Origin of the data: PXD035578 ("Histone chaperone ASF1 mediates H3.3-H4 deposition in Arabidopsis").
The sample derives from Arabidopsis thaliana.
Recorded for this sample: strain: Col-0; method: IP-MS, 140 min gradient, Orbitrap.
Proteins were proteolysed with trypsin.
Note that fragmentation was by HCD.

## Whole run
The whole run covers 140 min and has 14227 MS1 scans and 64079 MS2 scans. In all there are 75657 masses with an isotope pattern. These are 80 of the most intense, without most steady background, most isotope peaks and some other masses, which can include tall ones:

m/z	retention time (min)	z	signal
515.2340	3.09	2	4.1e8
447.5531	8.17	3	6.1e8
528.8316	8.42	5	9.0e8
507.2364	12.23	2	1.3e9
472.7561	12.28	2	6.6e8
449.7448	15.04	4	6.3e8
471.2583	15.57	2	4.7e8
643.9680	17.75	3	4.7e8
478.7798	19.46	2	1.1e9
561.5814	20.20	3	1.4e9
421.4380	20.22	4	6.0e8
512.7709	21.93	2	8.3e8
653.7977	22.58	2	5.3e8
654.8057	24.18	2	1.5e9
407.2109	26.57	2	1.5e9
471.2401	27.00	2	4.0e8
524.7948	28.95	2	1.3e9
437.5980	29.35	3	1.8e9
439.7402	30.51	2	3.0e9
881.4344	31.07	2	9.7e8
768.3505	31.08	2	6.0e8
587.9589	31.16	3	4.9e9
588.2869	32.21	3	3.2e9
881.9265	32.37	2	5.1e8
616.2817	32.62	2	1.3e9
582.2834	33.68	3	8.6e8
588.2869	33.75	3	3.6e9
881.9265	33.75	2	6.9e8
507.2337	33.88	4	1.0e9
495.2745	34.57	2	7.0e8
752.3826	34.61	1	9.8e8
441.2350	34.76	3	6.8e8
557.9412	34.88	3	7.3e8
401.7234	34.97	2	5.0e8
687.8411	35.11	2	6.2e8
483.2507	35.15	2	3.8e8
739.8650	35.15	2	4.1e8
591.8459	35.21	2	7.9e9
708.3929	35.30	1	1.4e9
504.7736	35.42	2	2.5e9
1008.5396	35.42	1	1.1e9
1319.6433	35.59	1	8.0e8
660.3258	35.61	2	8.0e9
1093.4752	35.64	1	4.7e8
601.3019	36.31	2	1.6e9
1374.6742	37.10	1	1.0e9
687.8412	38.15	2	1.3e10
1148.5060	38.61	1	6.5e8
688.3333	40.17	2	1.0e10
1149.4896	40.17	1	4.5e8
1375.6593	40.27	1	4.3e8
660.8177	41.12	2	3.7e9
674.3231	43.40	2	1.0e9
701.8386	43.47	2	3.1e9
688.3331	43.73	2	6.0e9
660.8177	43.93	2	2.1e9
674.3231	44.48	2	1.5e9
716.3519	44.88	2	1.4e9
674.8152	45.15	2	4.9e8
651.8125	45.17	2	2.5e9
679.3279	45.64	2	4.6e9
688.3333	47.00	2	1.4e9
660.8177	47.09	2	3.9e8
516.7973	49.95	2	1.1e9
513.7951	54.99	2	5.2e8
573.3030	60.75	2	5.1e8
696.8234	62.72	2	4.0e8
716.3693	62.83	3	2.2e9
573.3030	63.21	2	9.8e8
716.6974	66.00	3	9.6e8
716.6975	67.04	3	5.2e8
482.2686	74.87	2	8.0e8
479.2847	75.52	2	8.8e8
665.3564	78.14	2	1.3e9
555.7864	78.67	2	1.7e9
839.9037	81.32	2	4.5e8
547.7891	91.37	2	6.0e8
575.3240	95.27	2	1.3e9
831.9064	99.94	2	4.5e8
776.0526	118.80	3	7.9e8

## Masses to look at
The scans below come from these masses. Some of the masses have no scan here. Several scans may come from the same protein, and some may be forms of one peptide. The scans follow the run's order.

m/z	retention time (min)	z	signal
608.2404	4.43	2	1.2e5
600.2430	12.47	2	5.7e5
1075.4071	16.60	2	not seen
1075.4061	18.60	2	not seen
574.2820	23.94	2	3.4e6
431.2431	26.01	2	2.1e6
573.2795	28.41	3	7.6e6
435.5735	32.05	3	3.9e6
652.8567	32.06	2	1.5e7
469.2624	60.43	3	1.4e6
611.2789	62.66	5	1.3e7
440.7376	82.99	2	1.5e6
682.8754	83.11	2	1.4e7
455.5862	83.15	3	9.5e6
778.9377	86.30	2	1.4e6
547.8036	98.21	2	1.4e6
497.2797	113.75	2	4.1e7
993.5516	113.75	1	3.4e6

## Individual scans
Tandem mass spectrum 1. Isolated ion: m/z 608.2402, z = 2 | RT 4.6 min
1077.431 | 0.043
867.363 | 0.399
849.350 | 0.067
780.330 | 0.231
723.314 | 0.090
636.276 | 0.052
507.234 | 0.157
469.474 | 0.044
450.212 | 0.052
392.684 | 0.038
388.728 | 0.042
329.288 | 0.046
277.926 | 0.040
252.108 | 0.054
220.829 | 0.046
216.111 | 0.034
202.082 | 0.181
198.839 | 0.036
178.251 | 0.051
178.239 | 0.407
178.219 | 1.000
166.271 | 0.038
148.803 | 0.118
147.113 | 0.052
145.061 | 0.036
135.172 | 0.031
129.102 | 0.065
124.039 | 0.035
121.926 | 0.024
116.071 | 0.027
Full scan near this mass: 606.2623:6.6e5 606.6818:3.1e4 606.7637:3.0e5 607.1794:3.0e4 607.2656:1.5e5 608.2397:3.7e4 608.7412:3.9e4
Marked peaks:
y4 450.212
y5 +G 507.234
y6 +E 636.276
y7 +S 723.314
y8 +G 780.330
y9 +S 867.363
b2 +SG 145.061
b3 +G 202.082
y9-H2O 849.350
Sequences that fit:
1. SGGM(+15.99)SGSEGGMSR	very strong

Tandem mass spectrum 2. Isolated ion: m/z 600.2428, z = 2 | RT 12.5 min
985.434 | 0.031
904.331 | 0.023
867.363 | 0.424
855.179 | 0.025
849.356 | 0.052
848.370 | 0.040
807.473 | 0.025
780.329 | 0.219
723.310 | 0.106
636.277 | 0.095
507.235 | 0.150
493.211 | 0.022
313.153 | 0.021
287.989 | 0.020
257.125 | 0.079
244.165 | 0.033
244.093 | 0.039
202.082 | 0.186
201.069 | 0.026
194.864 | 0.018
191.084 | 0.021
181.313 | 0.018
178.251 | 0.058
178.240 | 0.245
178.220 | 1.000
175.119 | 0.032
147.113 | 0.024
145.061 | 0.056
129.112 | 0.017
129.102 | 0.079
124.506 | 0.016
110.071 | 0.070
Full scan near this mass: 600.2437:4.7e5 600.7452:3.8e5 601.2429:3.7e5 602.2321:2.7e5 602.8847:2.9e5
Against scan 1, the neutral mass is about 15.99 Da lighter. The peaks in common include that scan's b2, b3, y5, y6, y7, y8 and y9.
Marked peaks:
y1 +R 175.119
y5 507.235
y6 +E 636.277
y7 +S 723.310
y8 +G 780.329
y9 +S 867.363
b2 +SG 145.061
b3 +G 202.082
y9-H2O 849.356
int(EGG) 244.093
Sequences that fit:
1. SGGMSGSEGGMSR	very strong

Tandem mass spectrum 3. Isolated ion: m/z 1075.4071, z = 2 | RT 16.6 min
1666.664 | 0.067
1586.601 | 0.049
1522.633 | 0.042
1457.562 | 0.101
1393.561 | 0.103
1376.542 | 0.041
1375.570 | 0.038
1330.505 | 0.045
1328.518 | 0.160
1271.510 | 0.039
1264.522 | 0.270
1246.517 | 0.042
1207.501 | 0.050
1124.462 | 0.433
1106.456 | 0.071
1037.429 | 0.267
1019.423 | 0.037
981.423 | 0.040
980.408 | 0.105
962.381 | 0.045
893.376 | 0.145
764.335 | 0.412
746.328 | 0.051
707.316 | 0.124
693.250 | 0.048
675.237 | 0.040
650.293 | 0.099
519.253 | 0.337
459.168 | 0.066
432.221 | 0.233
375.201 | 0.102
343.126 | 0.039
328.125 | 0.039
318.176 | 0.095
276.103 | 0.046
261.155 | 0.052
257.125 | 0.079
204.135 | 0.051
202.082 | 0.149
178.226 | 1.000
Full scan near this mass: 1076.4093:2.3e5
Marked peaks:
y2 +GK 204.135
y3 +G 261.155
y4 +G 318.176
y5 +G 375.201
y6 +G 432.221
y7 +S 519.253
y8 +M 650.293
y9 +G 707.316
y10 +G 764.335
y11 +E 893.376
y12 +S 980.408
y13 +G 1037.429
y14 +S 1124.462
y15 +M(+15.99) 1271.510
y16 +G 1328.518
y17 +E 1457.562
y18 +E 1586.601
b3 +SGG 202.082
b8 693.250
y10-H2O 746.328
y13-H2O 1019.423
y14-H2O 1106.456
y15-CH4SO 1207.501
y16-CH4SO 1264.522
y17-CH4SO 1393.561
y20-CH4SO 1666.664
b6-H2O 459.168
b8-H2O 675.237
int(GMS) 276.103
Sequences that fit:
1. SGGMSGSEEGM(+15.99)SGSEGGMSGGGGGK	very strong

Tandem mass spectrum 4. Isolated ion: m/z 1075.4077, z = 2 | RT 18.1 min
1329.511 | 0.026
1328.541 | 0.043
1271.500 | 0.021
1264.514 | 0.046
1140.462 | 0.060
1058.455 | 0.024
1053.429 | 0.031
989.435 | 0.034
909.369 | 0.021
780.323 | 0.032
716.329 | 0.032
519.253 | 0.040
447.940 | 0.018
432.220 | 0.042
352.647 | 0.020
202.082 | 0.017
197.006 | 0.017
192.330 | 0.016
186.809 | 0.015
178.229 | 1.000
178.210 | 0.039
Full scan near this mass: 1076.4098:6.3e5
Same precursor as scan 3, but 2 min later. A modification may sit on another residue here, which would move the fragments between the two sites. The peaks in common include that scan's b3, y6, y7, y15 and y16.
Marked peaks:
y6 432.220
y7 +S 519.253
y10 +GGM(+15.99) 780.323
y11 +E 909.369
y13 +GS 1053.429
y14 +S 1140.462
y15 +M 1271.500
y16 +G 1328.541
b3 +SGG 202.082
y10-CH4SO 716.329
y13-CH4SO 989.435
Sequences that fit:
1. SGGMSGSEEGMSGSEGGM(+15.99)SGGGGGK	strong

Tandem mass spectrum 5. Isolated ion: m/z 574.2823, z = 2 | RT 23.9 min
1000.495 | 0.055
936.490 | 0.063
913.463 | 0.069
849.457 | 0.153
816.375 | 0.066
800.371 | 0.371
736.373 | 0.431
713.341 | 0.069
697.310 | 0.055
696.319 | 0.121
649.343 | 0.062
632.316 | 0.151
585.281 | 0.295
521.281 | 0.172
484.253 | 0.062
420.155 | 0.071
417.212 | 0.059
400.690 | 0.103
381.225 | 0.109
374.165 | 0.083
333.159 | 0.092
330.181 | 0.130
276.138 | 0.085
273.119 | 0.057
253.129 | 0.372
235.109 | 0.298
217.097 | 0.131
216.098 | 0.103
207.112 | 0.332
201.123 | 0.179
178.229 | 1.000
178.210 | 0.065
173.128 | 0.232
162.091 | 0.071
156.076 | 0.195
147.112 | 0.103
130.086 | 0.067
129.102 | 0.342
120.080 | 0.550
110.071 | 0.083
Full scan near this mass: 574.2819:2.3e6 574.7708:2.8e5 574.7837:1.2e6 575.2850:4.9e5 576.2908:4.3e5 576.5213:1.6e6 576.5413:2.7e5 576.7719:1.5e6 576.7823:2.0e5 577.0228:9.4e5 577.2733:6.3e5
Marked peaks:
y1 +H 156.076
y2 +P 253.129
y3 +K 381.225
y5 +GM(+15.99) 585.281
y6 +Q 713.341
y7 +S 800.371
y7²⁺ 400.690
y8 +L 913.463
y9 +S 1000.495
b2 +FS 235.109
y5-CH4SO 521.281
y6-CH4SO 649.343
y6-NH3 696.319
y7-CH4SO 736.373
y8-CH4SO 849.457
y9-CH4SO 936.490
b2-H2O 217.097
b3-H2O 330.181
b4-H2O 417.212
a2 207.112
int(SL-CO) 173.128
int(SL) 201.123
int(SQ) 216.098
int(SQG) 273.119
int(M(+15.99)K) 276.138
int(GM(+15.99)K) 333.159
int(SQGM(+15.99)) 420.155
imm(H) 110.071
imm(F) 120.080
Sequences that fit:
1. FSLSQGM(+15.99)KPH	very strong

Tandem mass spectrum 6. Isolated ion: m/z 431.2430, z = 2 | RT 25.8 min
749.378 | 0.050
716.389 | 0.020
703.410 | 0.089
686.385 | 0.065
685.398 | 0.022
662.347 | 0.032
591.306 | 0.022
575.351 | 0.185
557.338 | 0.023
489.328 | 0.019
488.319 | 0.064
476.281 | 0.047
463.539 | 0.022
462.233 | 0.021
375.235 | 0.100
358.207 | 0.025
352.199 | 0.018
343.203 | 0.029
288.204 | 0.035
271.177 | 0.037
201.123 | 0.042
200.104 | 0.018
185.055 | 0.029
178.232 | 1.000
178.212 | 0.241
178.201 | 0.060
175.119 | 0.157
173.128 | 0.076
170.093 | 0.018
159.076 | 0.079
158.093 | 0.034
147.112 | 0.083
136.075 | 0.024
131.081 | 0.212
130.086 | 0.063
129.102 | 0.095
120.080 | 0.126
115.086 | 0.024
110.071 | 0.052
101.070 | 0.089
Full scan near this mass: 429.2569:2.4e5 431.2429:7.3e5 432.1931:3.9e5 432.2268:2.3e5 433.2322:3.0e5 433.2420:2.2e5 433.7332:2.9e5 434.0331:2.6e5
Marked peaks:
y1 +R 175.119
y2 +L 288.204
y3 +S 375.235
y4 +L 488.319
y5 +S 575.351
y6 +Q 703.410
b2 +SA 159.076
y1-NH3 158.093
y2-NH3 271.177
y3-NH3 358.207
y5-H2O 557.338
y6-H2O 685.398
y6-NH3 686.385
y6-H2O²⁺ 343.203
a2 131.081
imm(Q) 101.070
Sequences that fit:
1. SAQSLSLR	very strong

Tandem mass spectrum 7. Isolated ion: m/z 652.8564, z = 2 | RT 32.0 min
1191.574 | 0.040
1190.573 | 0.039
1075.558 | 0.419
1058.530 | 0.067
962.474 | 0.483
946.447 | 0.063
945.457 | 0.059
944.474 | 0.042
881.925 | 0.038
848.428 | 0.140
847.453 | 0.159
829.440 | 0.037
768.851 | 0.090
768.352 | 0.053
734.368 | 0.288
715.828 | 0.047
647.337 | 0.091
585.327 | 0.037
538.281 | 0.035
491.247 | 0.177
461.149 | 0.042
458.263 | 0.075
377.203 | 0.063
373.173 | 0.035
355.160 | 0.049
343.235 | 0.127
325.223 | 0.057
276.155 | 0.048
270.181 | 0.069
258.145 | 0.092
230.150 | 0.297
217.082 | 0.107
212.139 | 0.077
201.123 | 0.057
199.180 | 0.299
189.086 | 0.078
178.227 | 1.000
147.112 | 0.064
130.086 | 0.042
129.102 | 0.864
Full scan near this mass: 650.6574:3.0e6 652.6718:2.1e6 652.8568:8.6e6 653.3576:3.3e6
Marked peaks:
y1 +K 147.112
y2 +E 276.155
y3 +T 377.203
y4 +N 491.247
y6 +GV 647.337
y7 +S 734.368
y8 +I 847.453
y9 +D 962.474
y10 +I 1075.558
y10²⁺ 538.281
b2 +TK 230.150
b3 +I 343.235
b4 +D 458.263
y1-H2O 129.102
y1-NH3 130.086
y2-H2O 258.145
y8-H2O 829.440
y9-H2O 944.474
y9-NH3 945.457
y10-NH3 1058.530
b2-H2O 212.139
b3-H2O 325.223
int(IS) 201.123
int(DISG) 373.173
Sequences that fit:
1. TKIDISGVNTEK	very strong

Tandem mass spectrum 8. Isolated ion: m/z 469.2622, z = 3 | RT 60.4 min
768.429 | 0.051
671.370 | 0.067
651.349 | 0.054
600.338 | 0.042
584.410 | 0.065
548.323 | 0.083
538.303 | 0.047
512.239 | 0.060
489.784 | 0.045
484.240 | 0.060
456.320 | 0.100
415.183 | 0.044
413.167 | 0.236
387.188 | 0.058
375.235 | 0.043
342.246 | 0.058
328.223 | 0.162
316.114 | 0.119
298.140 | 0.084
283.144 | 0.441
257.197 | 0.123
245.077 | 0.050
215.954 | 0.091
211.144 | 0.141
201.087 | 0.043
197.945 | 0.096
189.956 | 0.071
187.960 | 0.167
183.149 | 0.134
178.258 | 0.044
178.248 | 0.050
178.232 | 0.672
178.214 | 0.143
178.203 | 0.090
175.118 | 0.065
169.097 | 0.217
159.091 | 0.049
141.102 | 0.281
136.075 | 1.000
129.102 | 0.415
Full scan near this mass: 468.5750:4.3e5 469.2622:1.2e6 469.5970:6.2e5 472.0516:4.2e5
Marked peaks:
y3 +PLV 328.223
y4 +K 456.320
y5 +K 584.410
y6²⁺ +V 342.246
y10²⁺ 548.323
a2 283.144
int(PAE) 298.140
int(AED) 316.114
int(PAED) 413.167
int(AEDV) 415.183
imm(Y) 136.075
Sequences that fit:
1. FYPAEDVKKPLV	strong

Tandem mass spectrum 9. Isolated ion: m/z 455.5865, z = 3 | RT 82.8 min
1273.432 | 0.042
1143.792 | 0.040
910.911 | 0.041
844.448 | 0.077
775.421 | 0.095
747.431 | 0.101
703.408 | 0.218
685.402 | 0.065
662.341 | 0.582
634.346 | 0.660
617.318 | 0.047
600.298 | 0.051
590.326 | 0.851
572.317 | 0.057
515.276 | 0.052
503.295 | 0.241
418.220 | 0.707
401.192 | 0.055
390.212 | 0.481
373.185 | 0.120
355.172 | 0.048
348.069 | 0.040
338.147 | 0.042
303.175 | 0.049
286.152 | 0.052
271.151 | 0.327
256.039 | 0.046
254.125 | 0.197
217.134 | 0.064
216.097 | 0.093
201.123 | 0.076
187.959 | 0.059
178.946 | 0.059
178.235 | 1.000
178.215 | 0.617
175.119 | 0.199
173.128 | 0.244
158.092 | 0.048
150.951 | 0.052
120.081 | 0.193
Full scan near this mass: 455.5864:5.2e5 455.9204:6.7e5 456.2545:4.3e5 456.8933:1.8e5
Marked peaks:
y1 +R 175.119
y2 +Q 303.175
y3 +S 390.212
y4 +L 503.295
y5 +S 590.326
y6 +L 703.408
b2 +NR 271.151
b3 +F 418.220
b4 +P 515.276
b5 +F 662.341
b6 +L 775.421
y1-NH3 158.092
y2-NH3 286.152
y3-NH3 373.185
y5-H2O 572.317
y6-H2O 685.402
b2-NH3 254.125
b3-NH3 401.192
b7-H2O 844.448
a5 634.346
a6 747.431
int(LS-CO) 173.128
int(LS) 201.123
int(SQ) 216.097
imm(F) 120.081
Sequences that fit:
1. NRFPFLSLSQR	very strong

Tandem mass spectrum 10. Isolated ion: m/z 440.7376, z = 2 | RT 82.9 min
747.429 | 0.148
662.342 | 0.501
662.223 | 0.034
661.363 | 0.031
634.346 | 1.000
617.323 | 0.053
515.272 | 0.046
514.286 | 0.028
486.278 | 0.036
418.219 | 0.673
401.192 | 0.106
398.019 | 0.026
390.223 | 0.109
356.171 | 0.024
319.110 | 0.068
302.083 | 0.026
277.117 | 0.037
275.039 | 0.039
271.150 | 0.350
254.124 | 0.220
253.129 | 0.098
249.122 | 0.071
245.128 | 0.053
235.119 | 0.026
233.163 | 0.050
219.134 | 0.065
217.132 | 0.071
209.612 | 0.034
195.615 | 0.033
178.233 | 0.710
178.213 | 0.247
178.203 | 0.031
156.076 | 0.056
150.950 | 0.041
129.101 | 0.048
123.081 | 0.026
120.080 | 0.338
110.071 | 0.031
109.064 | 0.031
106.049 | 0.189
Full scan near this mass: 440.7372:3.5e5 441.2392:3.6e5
Compared with scan 9, the neutral mass is about 484.28 Da lighter. Shared peaks include that scan's b2, b3, b4 and b5. Moved by the same mass: scan 9's y5 to 106.049 (y1 here), y6 to 219.134 (y2 here).
Marked peaks:
y1 +S 106.049
y2 +L 219.134
b2 +NR 271.150
b3 +F 418.219
b4 +P 515.272
b5 +F 662.342
b2-NH3 254.124
b3-NH3 401.192
a3 390.223
a5 634.346
int(FP-CO) 217.132
int(FP) 245.128
imm(F) 120.080
Sequences that fit:
1. NRFPFLS	strong

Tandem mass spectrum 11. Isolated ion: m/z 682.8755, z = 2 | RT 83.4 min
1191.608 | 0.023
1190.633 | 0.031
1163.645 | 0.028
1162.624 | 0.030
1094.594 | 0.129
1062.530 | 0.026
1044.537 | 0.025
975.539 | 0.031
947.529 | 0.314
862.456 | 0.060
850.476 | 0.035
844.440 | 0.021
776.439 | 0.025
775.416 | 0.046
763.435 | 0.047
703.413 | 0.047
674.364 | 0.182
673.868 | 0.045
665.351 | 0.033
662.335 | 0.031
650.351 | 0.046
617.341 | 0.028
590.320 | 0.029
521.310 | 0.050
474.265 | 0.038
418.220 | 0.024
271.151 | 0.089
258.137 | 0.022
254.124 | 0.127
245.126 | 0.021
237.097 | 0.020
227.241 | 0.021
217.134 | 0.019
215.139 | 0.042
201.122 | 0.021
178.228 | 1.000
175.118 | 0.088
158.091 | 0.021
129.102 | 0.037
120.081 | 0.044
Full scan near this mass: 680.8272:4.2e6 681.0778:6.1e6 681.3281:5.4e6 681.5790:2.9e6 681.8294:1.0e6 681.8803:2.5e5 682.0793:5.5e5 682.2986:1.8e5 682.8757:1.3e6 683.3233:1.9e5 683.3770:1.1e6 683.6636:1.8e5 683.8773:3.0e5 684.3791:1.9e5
Same neutral mass as scan 9, in a different charge state. The peaks in common include that scan's b2, b3, b5, b6, y1, y5 and y6.
Marked peaks:
y1 +R 175.118
y5 590.320
y6 +L 703.413
y7 +F 850.476
y8 +P 947.529
y8²⁺ 474.265
y9 +F 1094.594
b2 +NR 271.151
b3 +F 418.220
b5 +PF 662.335
b6 +L 775.416
b7 +S 862.456
b8 +L 975.539
b10 +SQ 1190.633
y1-NH3 158.091
y10-NH3²⁺ 617.341
b2-NH3 254.124
b7-H2O 844.440
precursor-H2O²⁺ 673.868
precursor-NH3²⁺ 674.364
int(LS) 201.122
int(FP-CO) 217.134
int(FP) 245.126
imm(F) 120.081
Sequences that fit:
1. NRFPFLSLSQR	very strong

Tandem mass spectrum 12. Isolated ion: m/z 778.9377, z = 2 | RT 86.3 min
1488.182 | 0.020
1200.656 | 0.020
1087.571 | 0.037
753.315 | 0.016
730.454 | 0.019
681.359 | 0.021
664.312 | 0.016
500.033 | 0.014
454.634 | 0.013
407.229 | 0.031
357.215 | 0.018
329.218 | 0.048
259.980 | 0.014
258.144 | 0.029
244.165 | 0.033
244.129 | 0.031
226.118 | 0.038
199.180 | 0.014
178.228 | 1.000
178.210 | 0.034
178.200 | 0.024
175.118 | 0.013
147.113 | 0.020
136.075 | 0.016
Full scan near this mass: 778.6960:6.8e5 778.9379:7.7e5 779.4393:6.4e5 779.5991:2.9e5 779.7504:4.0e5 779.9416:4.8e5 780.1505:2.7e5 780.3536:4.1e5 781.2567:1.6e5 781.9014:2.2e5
Marked peaks:
y1 +K 147.113
y2 +P 244.165
y3 +Y 407.229
y6 +PII 730.454
y9 +NEN 1087.571
y10 +I 1200.656
b3 +VSG 244.129
b4 +L 357.215
b3-H2O 226.118
a4 329.218
imm(Y) 136.075
Sequences that fit:
1. VSGLINENPIIYPK	very strong

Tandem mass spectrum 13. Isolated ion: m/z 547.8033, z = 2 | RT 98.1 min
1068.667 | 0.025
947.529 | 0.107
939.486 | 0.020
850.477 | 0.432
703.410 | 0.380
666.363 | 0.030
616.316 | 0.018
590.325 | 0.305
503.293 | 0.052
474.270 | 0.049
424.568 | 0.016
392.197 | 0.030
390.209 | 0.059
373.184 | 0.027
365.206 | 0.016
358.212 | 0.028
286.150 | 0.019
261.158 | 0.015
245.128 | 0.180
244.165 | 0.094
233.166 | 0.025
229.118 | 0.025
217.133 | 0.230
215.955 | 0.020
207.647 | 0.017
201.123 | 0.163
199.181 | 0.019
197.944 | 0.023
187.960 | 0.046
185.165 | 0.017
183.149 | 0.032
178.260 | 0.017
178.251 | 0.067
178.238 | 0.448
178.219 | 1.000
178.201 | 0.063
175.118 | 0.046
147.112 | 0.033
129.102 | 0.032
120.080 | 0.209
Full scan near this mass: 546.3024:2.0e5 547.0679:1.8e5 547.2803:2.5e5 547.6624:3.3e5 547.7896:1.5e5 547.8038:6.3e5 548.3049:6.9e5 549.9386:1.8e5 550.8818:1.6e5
Against scan 11, the neutral mass is about 270.14 Da lighter. Recurring here: that scan's y1, y5, y6, y7, y8 and y8²⁺. Moved by the same mass: scan 11's b5 to 392.197 (b3 here).
Marked peaks:
y1 +R 175.118
y3 +SQ 390.209
y4 +L 503.293
y5 +S 590.325
y6 +L 703.410
y7 +F 850.477
y8 +P 947.529
y8²⁺ 474.270
b2 +FP 245.128
b3 +F 392.197
y2-NH3 286.150
y3-NH3 373.184
a2 217.133
int(LS) 201.123
int(FL-CO) 233.166
int(FL) 261.158
int(PFL) 358.212
imm(F) 120.080
Sequences that fit:
1. FPFLSLSQR	very strong

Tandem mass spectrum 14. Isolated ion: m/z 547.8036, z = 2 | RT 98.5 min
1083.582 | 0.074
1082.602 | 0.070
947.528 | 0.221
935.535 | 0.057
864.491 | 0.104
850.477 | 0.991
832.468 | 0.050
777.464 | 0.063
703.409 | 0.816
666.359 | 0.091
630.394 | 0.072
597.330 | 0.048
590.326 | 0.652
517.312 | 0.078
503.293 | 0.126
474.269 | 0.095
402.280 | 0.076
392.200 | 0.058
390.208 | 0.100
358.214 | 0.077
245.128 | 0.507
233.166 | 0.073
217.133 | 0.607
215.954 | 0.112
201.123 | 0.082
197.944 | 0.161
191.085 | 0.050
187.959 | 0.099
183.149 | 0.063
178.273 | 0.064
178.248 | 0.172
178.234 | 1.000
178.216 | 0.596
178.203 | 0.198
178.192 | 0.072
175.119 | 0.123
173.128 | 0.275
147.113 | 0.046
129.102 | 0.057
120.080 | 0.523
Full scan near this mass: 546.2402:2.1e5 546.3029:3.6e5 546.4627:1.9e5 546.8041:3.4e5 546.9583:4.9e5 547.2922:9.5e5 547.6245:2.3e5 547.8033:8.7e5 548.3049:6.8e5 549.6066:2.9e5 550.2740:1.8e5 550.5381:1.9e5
Same precursor as scan 13 and at about the same time. Recurring here: scan 13's y1, y3, y4, y5, y6, y7, y8 and y8²⁺.
Marked peaks:
y1 +R 175.119
y3 +SQ 390.208
y4 +L 503.293
y5 +S 590.326
y6 +L 703.409
y7 +F 850.477
y8 +P 947.528
y8²⁺ 474.269
b2 +FP 245.128
b3 +F 392.200
y7-H2O 832.468
a2 217.133
int(LS-CO) 173.128
int(LS) 201.123
int(PFL) 358.214
imm(F) 120.080
Sequences that fit:
1. FPFLSLSQR	very strong

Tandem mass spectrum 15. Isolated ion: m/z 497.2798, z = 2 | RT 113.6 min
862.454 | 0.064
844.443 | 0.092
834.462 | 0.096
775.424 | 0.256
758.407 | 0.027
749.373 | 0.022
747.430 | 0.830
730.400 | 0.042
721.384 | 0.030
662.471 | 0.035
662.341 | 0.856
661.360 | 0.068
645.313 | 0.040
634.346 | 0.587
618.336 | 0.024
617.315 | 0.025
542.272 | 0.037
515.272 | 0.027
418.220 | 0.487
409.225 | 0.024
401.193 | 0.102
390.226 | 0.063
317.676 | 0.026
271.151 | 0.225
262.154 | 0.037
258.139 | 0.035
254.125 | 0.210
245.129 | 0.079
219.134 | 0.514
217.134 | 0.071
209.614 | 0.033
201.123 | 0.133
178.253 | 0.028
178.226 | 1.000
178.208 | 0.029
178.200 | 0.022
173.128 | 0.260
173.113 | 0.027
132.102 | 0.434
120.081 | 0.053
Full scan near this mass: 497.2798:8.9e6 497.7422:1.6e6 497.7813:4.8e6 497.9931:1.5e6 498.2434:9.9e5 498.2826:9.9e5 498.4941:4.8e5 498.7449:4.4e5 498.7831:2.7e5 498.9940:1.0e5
Against scan 10, this peptide measures about 113.08 Da heavier. Recurring here: that scan's b2, b3, b4 and b5. Moved by the same mass: scan 10's y1 to 219.134 (y2 here).
Marked peaks:
y1 +L 132.102
y2 +S 219.134
b2 +NR 271.151
b3 +F 418.220
b4 +P 515.272
b4²⁺ 258.139
b5 +F 662.341
b6 +L 775.424
b7 +S 862.454
y2-H2O 201.123
b2-NH3 254.125
b3-NH3 401.193
b5-NH3 645.313
b7-H2O 844.443
a3 390.226
a5 634.346
a6 747.430
a7 834.462
int(FP-CO) 217.134
int(FP) 245.129
imm(F) 120.081
Sequences that fit:
1. NRFPFLSL	very strong

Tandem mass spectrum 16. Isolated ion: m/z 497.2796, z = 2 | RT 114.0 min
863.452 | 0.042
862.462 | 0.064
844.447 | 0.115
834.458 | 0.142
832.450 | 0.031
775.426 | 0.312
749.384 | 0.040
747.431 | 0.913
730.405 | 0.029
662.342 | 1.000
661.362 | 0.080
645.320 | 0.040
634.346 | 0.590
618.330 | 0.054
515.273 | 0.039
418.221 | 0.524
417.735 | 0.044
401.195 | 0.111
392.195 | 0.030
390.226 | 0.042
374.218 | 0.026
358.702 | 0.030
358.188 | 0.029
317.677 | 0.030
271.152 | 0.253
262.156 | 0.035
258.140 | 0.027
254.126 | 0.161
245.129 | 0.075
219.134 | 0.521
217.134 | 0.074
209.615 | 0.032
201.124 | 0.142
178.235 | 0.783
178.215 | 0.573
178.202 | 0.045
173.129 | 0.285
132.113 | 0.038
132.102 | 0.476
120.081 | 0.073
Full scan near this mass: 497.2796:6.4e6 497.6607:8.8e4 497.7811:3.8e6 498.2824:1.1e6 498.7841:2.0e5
The same precursor as scan 15 and at about the same time. Recurring here: that scan's b3, b4, b4²⁺, b5, b6, b7, y1 and y2.
Marked peaks:
y1 +L 132.102
y2 +S 219.134
b2 +NR 271.152
b3 +F 418.221
b4 +P 515.273
b4²⁺ 258.140
b5 +F 662.342
b6 +L 775.426
b7 +S 862.462
y2-H2O 201.124
b2-NH3 254.126
b3-NH3 401.195
b5-NH3 645.320
b7-H2O 844.447
a3 390.226
a5 634.346
a6 747.431
a7 834.458
int(FP-CO) 217.134
int(FP) 245.129
int(FPF) 392.195
imm(F) 120.081
Sequences that fit:
1. NRFPFLSL	very strong

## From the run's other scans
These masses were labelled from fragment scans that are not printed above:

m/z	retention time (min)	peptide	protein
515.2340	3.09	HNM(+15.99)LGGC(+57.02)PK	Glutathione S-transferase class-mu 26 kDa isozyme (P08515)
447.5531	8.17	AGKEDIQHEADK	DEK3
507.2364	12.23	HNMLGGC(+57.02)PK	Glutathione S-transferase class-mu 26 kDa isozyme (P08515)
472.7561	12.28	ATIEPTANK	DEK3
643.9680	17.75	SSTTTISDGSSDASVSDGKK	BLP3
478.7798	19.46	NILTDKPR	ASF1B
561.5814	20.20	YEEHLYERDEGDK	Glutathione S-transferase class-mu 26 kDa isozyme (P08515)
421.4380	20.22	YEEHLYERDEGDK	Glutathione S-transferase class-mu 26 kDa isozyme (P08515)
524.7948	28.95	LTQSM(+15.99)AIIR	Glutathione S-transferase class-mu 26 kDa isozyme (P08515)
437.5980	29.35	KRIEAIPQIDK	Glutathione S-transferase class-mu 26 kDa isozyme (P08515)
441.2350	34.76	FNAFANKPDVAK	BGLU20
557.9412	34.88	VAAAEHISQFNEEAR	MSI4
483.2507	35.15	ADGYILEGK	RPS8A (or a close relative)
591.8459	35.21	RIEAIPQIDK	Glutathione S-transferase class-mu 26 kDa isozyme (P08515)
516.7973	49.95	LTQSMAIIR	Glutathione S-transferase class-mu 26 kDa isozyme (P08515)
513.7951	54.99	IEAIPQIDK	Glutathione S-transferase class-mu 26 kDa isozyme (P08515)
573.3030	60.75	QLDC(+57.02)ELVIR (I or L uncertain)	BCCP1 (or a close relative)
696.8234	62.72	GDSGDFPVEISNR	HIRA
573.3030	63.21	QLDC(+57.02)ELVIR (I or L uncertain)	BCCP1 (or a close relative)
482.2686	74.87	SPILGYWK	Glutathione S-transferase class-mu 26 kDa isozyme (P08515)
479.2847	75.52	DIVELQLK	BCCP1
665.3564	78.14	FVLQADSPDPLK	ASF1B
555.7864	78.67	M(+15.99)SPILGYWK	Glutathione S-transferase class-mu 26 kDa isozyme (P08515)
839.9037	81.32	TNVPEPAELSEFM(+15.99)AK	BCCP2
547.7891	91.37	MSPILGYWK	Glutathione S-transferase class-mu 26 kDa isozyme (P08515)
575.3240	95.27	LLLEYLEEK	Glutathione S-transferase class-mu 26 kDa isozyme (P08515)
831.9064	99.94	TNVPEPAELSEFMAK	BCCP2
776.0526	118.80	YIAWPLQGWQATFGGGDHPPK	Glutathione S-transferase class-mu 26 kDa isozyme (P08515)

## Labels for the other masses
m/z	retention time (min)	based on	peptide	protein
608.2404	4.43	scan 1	SGGM(+15.99)SGSEGGMSR	GRP17
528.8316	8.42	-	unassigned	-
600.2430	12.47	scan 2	SGGMSGSEGGMSR	GRP17
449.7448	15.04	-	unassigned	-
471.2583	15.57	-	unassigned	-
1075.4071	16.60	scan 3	SGGMSGSEEGM(+15.99)SGSEGGMSGGGGGK	GRP17
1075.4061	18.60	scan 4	SGGMSGSEEGMSGSEGGM(+15.99)SGGGGGK	GRP17
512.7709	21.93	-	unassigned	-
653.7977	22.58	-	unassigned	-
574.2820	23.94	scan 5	FSLSQGM(+15.99)KPH	RPL6A
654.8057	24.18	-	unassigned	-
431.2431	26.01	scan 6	SAQSLSLR	GRP17
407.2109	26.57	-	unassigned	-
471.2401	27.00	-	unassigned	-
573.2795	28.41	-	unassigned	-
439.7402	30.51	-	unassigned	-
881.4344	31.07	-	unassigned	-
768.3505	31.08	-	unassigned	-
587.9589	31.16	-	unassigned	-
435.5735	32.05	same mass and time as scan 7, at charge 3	TKIDISGVNTEK	RPL6A
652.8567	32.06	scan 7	TKIDISGVNTEK	RPL6A
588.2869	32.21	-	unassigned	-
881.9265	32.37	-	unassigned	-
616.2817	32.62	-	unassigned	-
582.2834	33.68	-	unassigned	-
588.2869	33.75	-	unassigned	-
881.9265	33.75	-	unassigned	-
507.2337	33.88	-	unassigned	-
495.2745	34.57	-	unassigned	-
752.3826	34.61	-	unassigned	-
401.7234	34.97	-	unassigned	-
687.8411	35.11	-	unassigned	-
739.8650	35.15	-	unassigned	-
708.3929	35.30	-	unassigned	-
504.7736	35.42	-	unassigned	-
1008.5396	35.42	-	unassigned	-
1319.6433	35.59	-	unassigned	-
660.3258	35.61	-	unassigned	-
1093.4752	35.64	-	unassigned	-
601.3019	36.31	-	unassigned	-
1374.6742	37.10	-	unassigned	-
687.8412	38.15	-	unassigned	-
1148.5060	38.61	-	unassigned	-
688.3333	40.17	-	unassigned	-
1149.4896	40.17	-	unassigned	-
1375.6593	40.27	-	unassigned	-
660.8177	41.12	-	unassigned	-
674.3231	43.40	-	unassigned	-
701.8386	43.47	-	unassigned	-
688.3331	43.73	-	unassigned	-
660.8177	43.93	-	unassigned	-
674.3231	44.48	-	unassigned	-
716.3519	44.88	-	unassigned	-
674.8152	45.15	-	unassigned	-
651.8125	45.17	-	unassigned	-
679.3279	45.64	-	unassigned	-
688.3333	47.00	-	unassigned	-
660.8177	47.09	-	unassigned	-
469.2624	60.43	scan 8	FYPAEDVKKPLV	RPL6A
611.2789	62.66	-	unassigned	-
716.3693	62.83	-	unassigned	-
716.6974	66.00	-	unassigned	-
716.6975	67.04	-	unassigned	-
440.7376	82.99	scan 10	NRFPFLS	GRP17
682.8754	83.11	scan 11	NRFPFLSLSQR	GRP17
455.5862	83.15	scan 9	NRFPFLSLSQR	GRP17
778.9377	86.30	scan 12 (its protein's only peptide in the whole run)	VSGLINENPIIYPK	AE7 (rests on one peptide)
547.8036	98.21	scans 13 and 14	FPFLSLSQR	GRP17
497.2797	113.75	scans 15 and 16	NRFPFLSL	GRP17
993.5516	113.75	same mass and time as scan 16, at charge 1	NRFPFLSL	GRP17

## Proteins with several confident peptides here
- Scans 1, 2, 3, 4, 6, 9, 10, 11, 13, 14, 15 and 16: 7 peptides of Tapetal oleosin GRP-17 (GRP17, Q9LY09). These scans cover residues 11-18, 22-32, 346-370 and 389-401 of its 543 residues.
- Scans 5, 7 and 8: 3 peptides of Large ribosomal subunit protein eL6z (RPL6A, Q9FZ76). These scans cover residues 64-75, 144-155 and 220-229 of its 233 residues.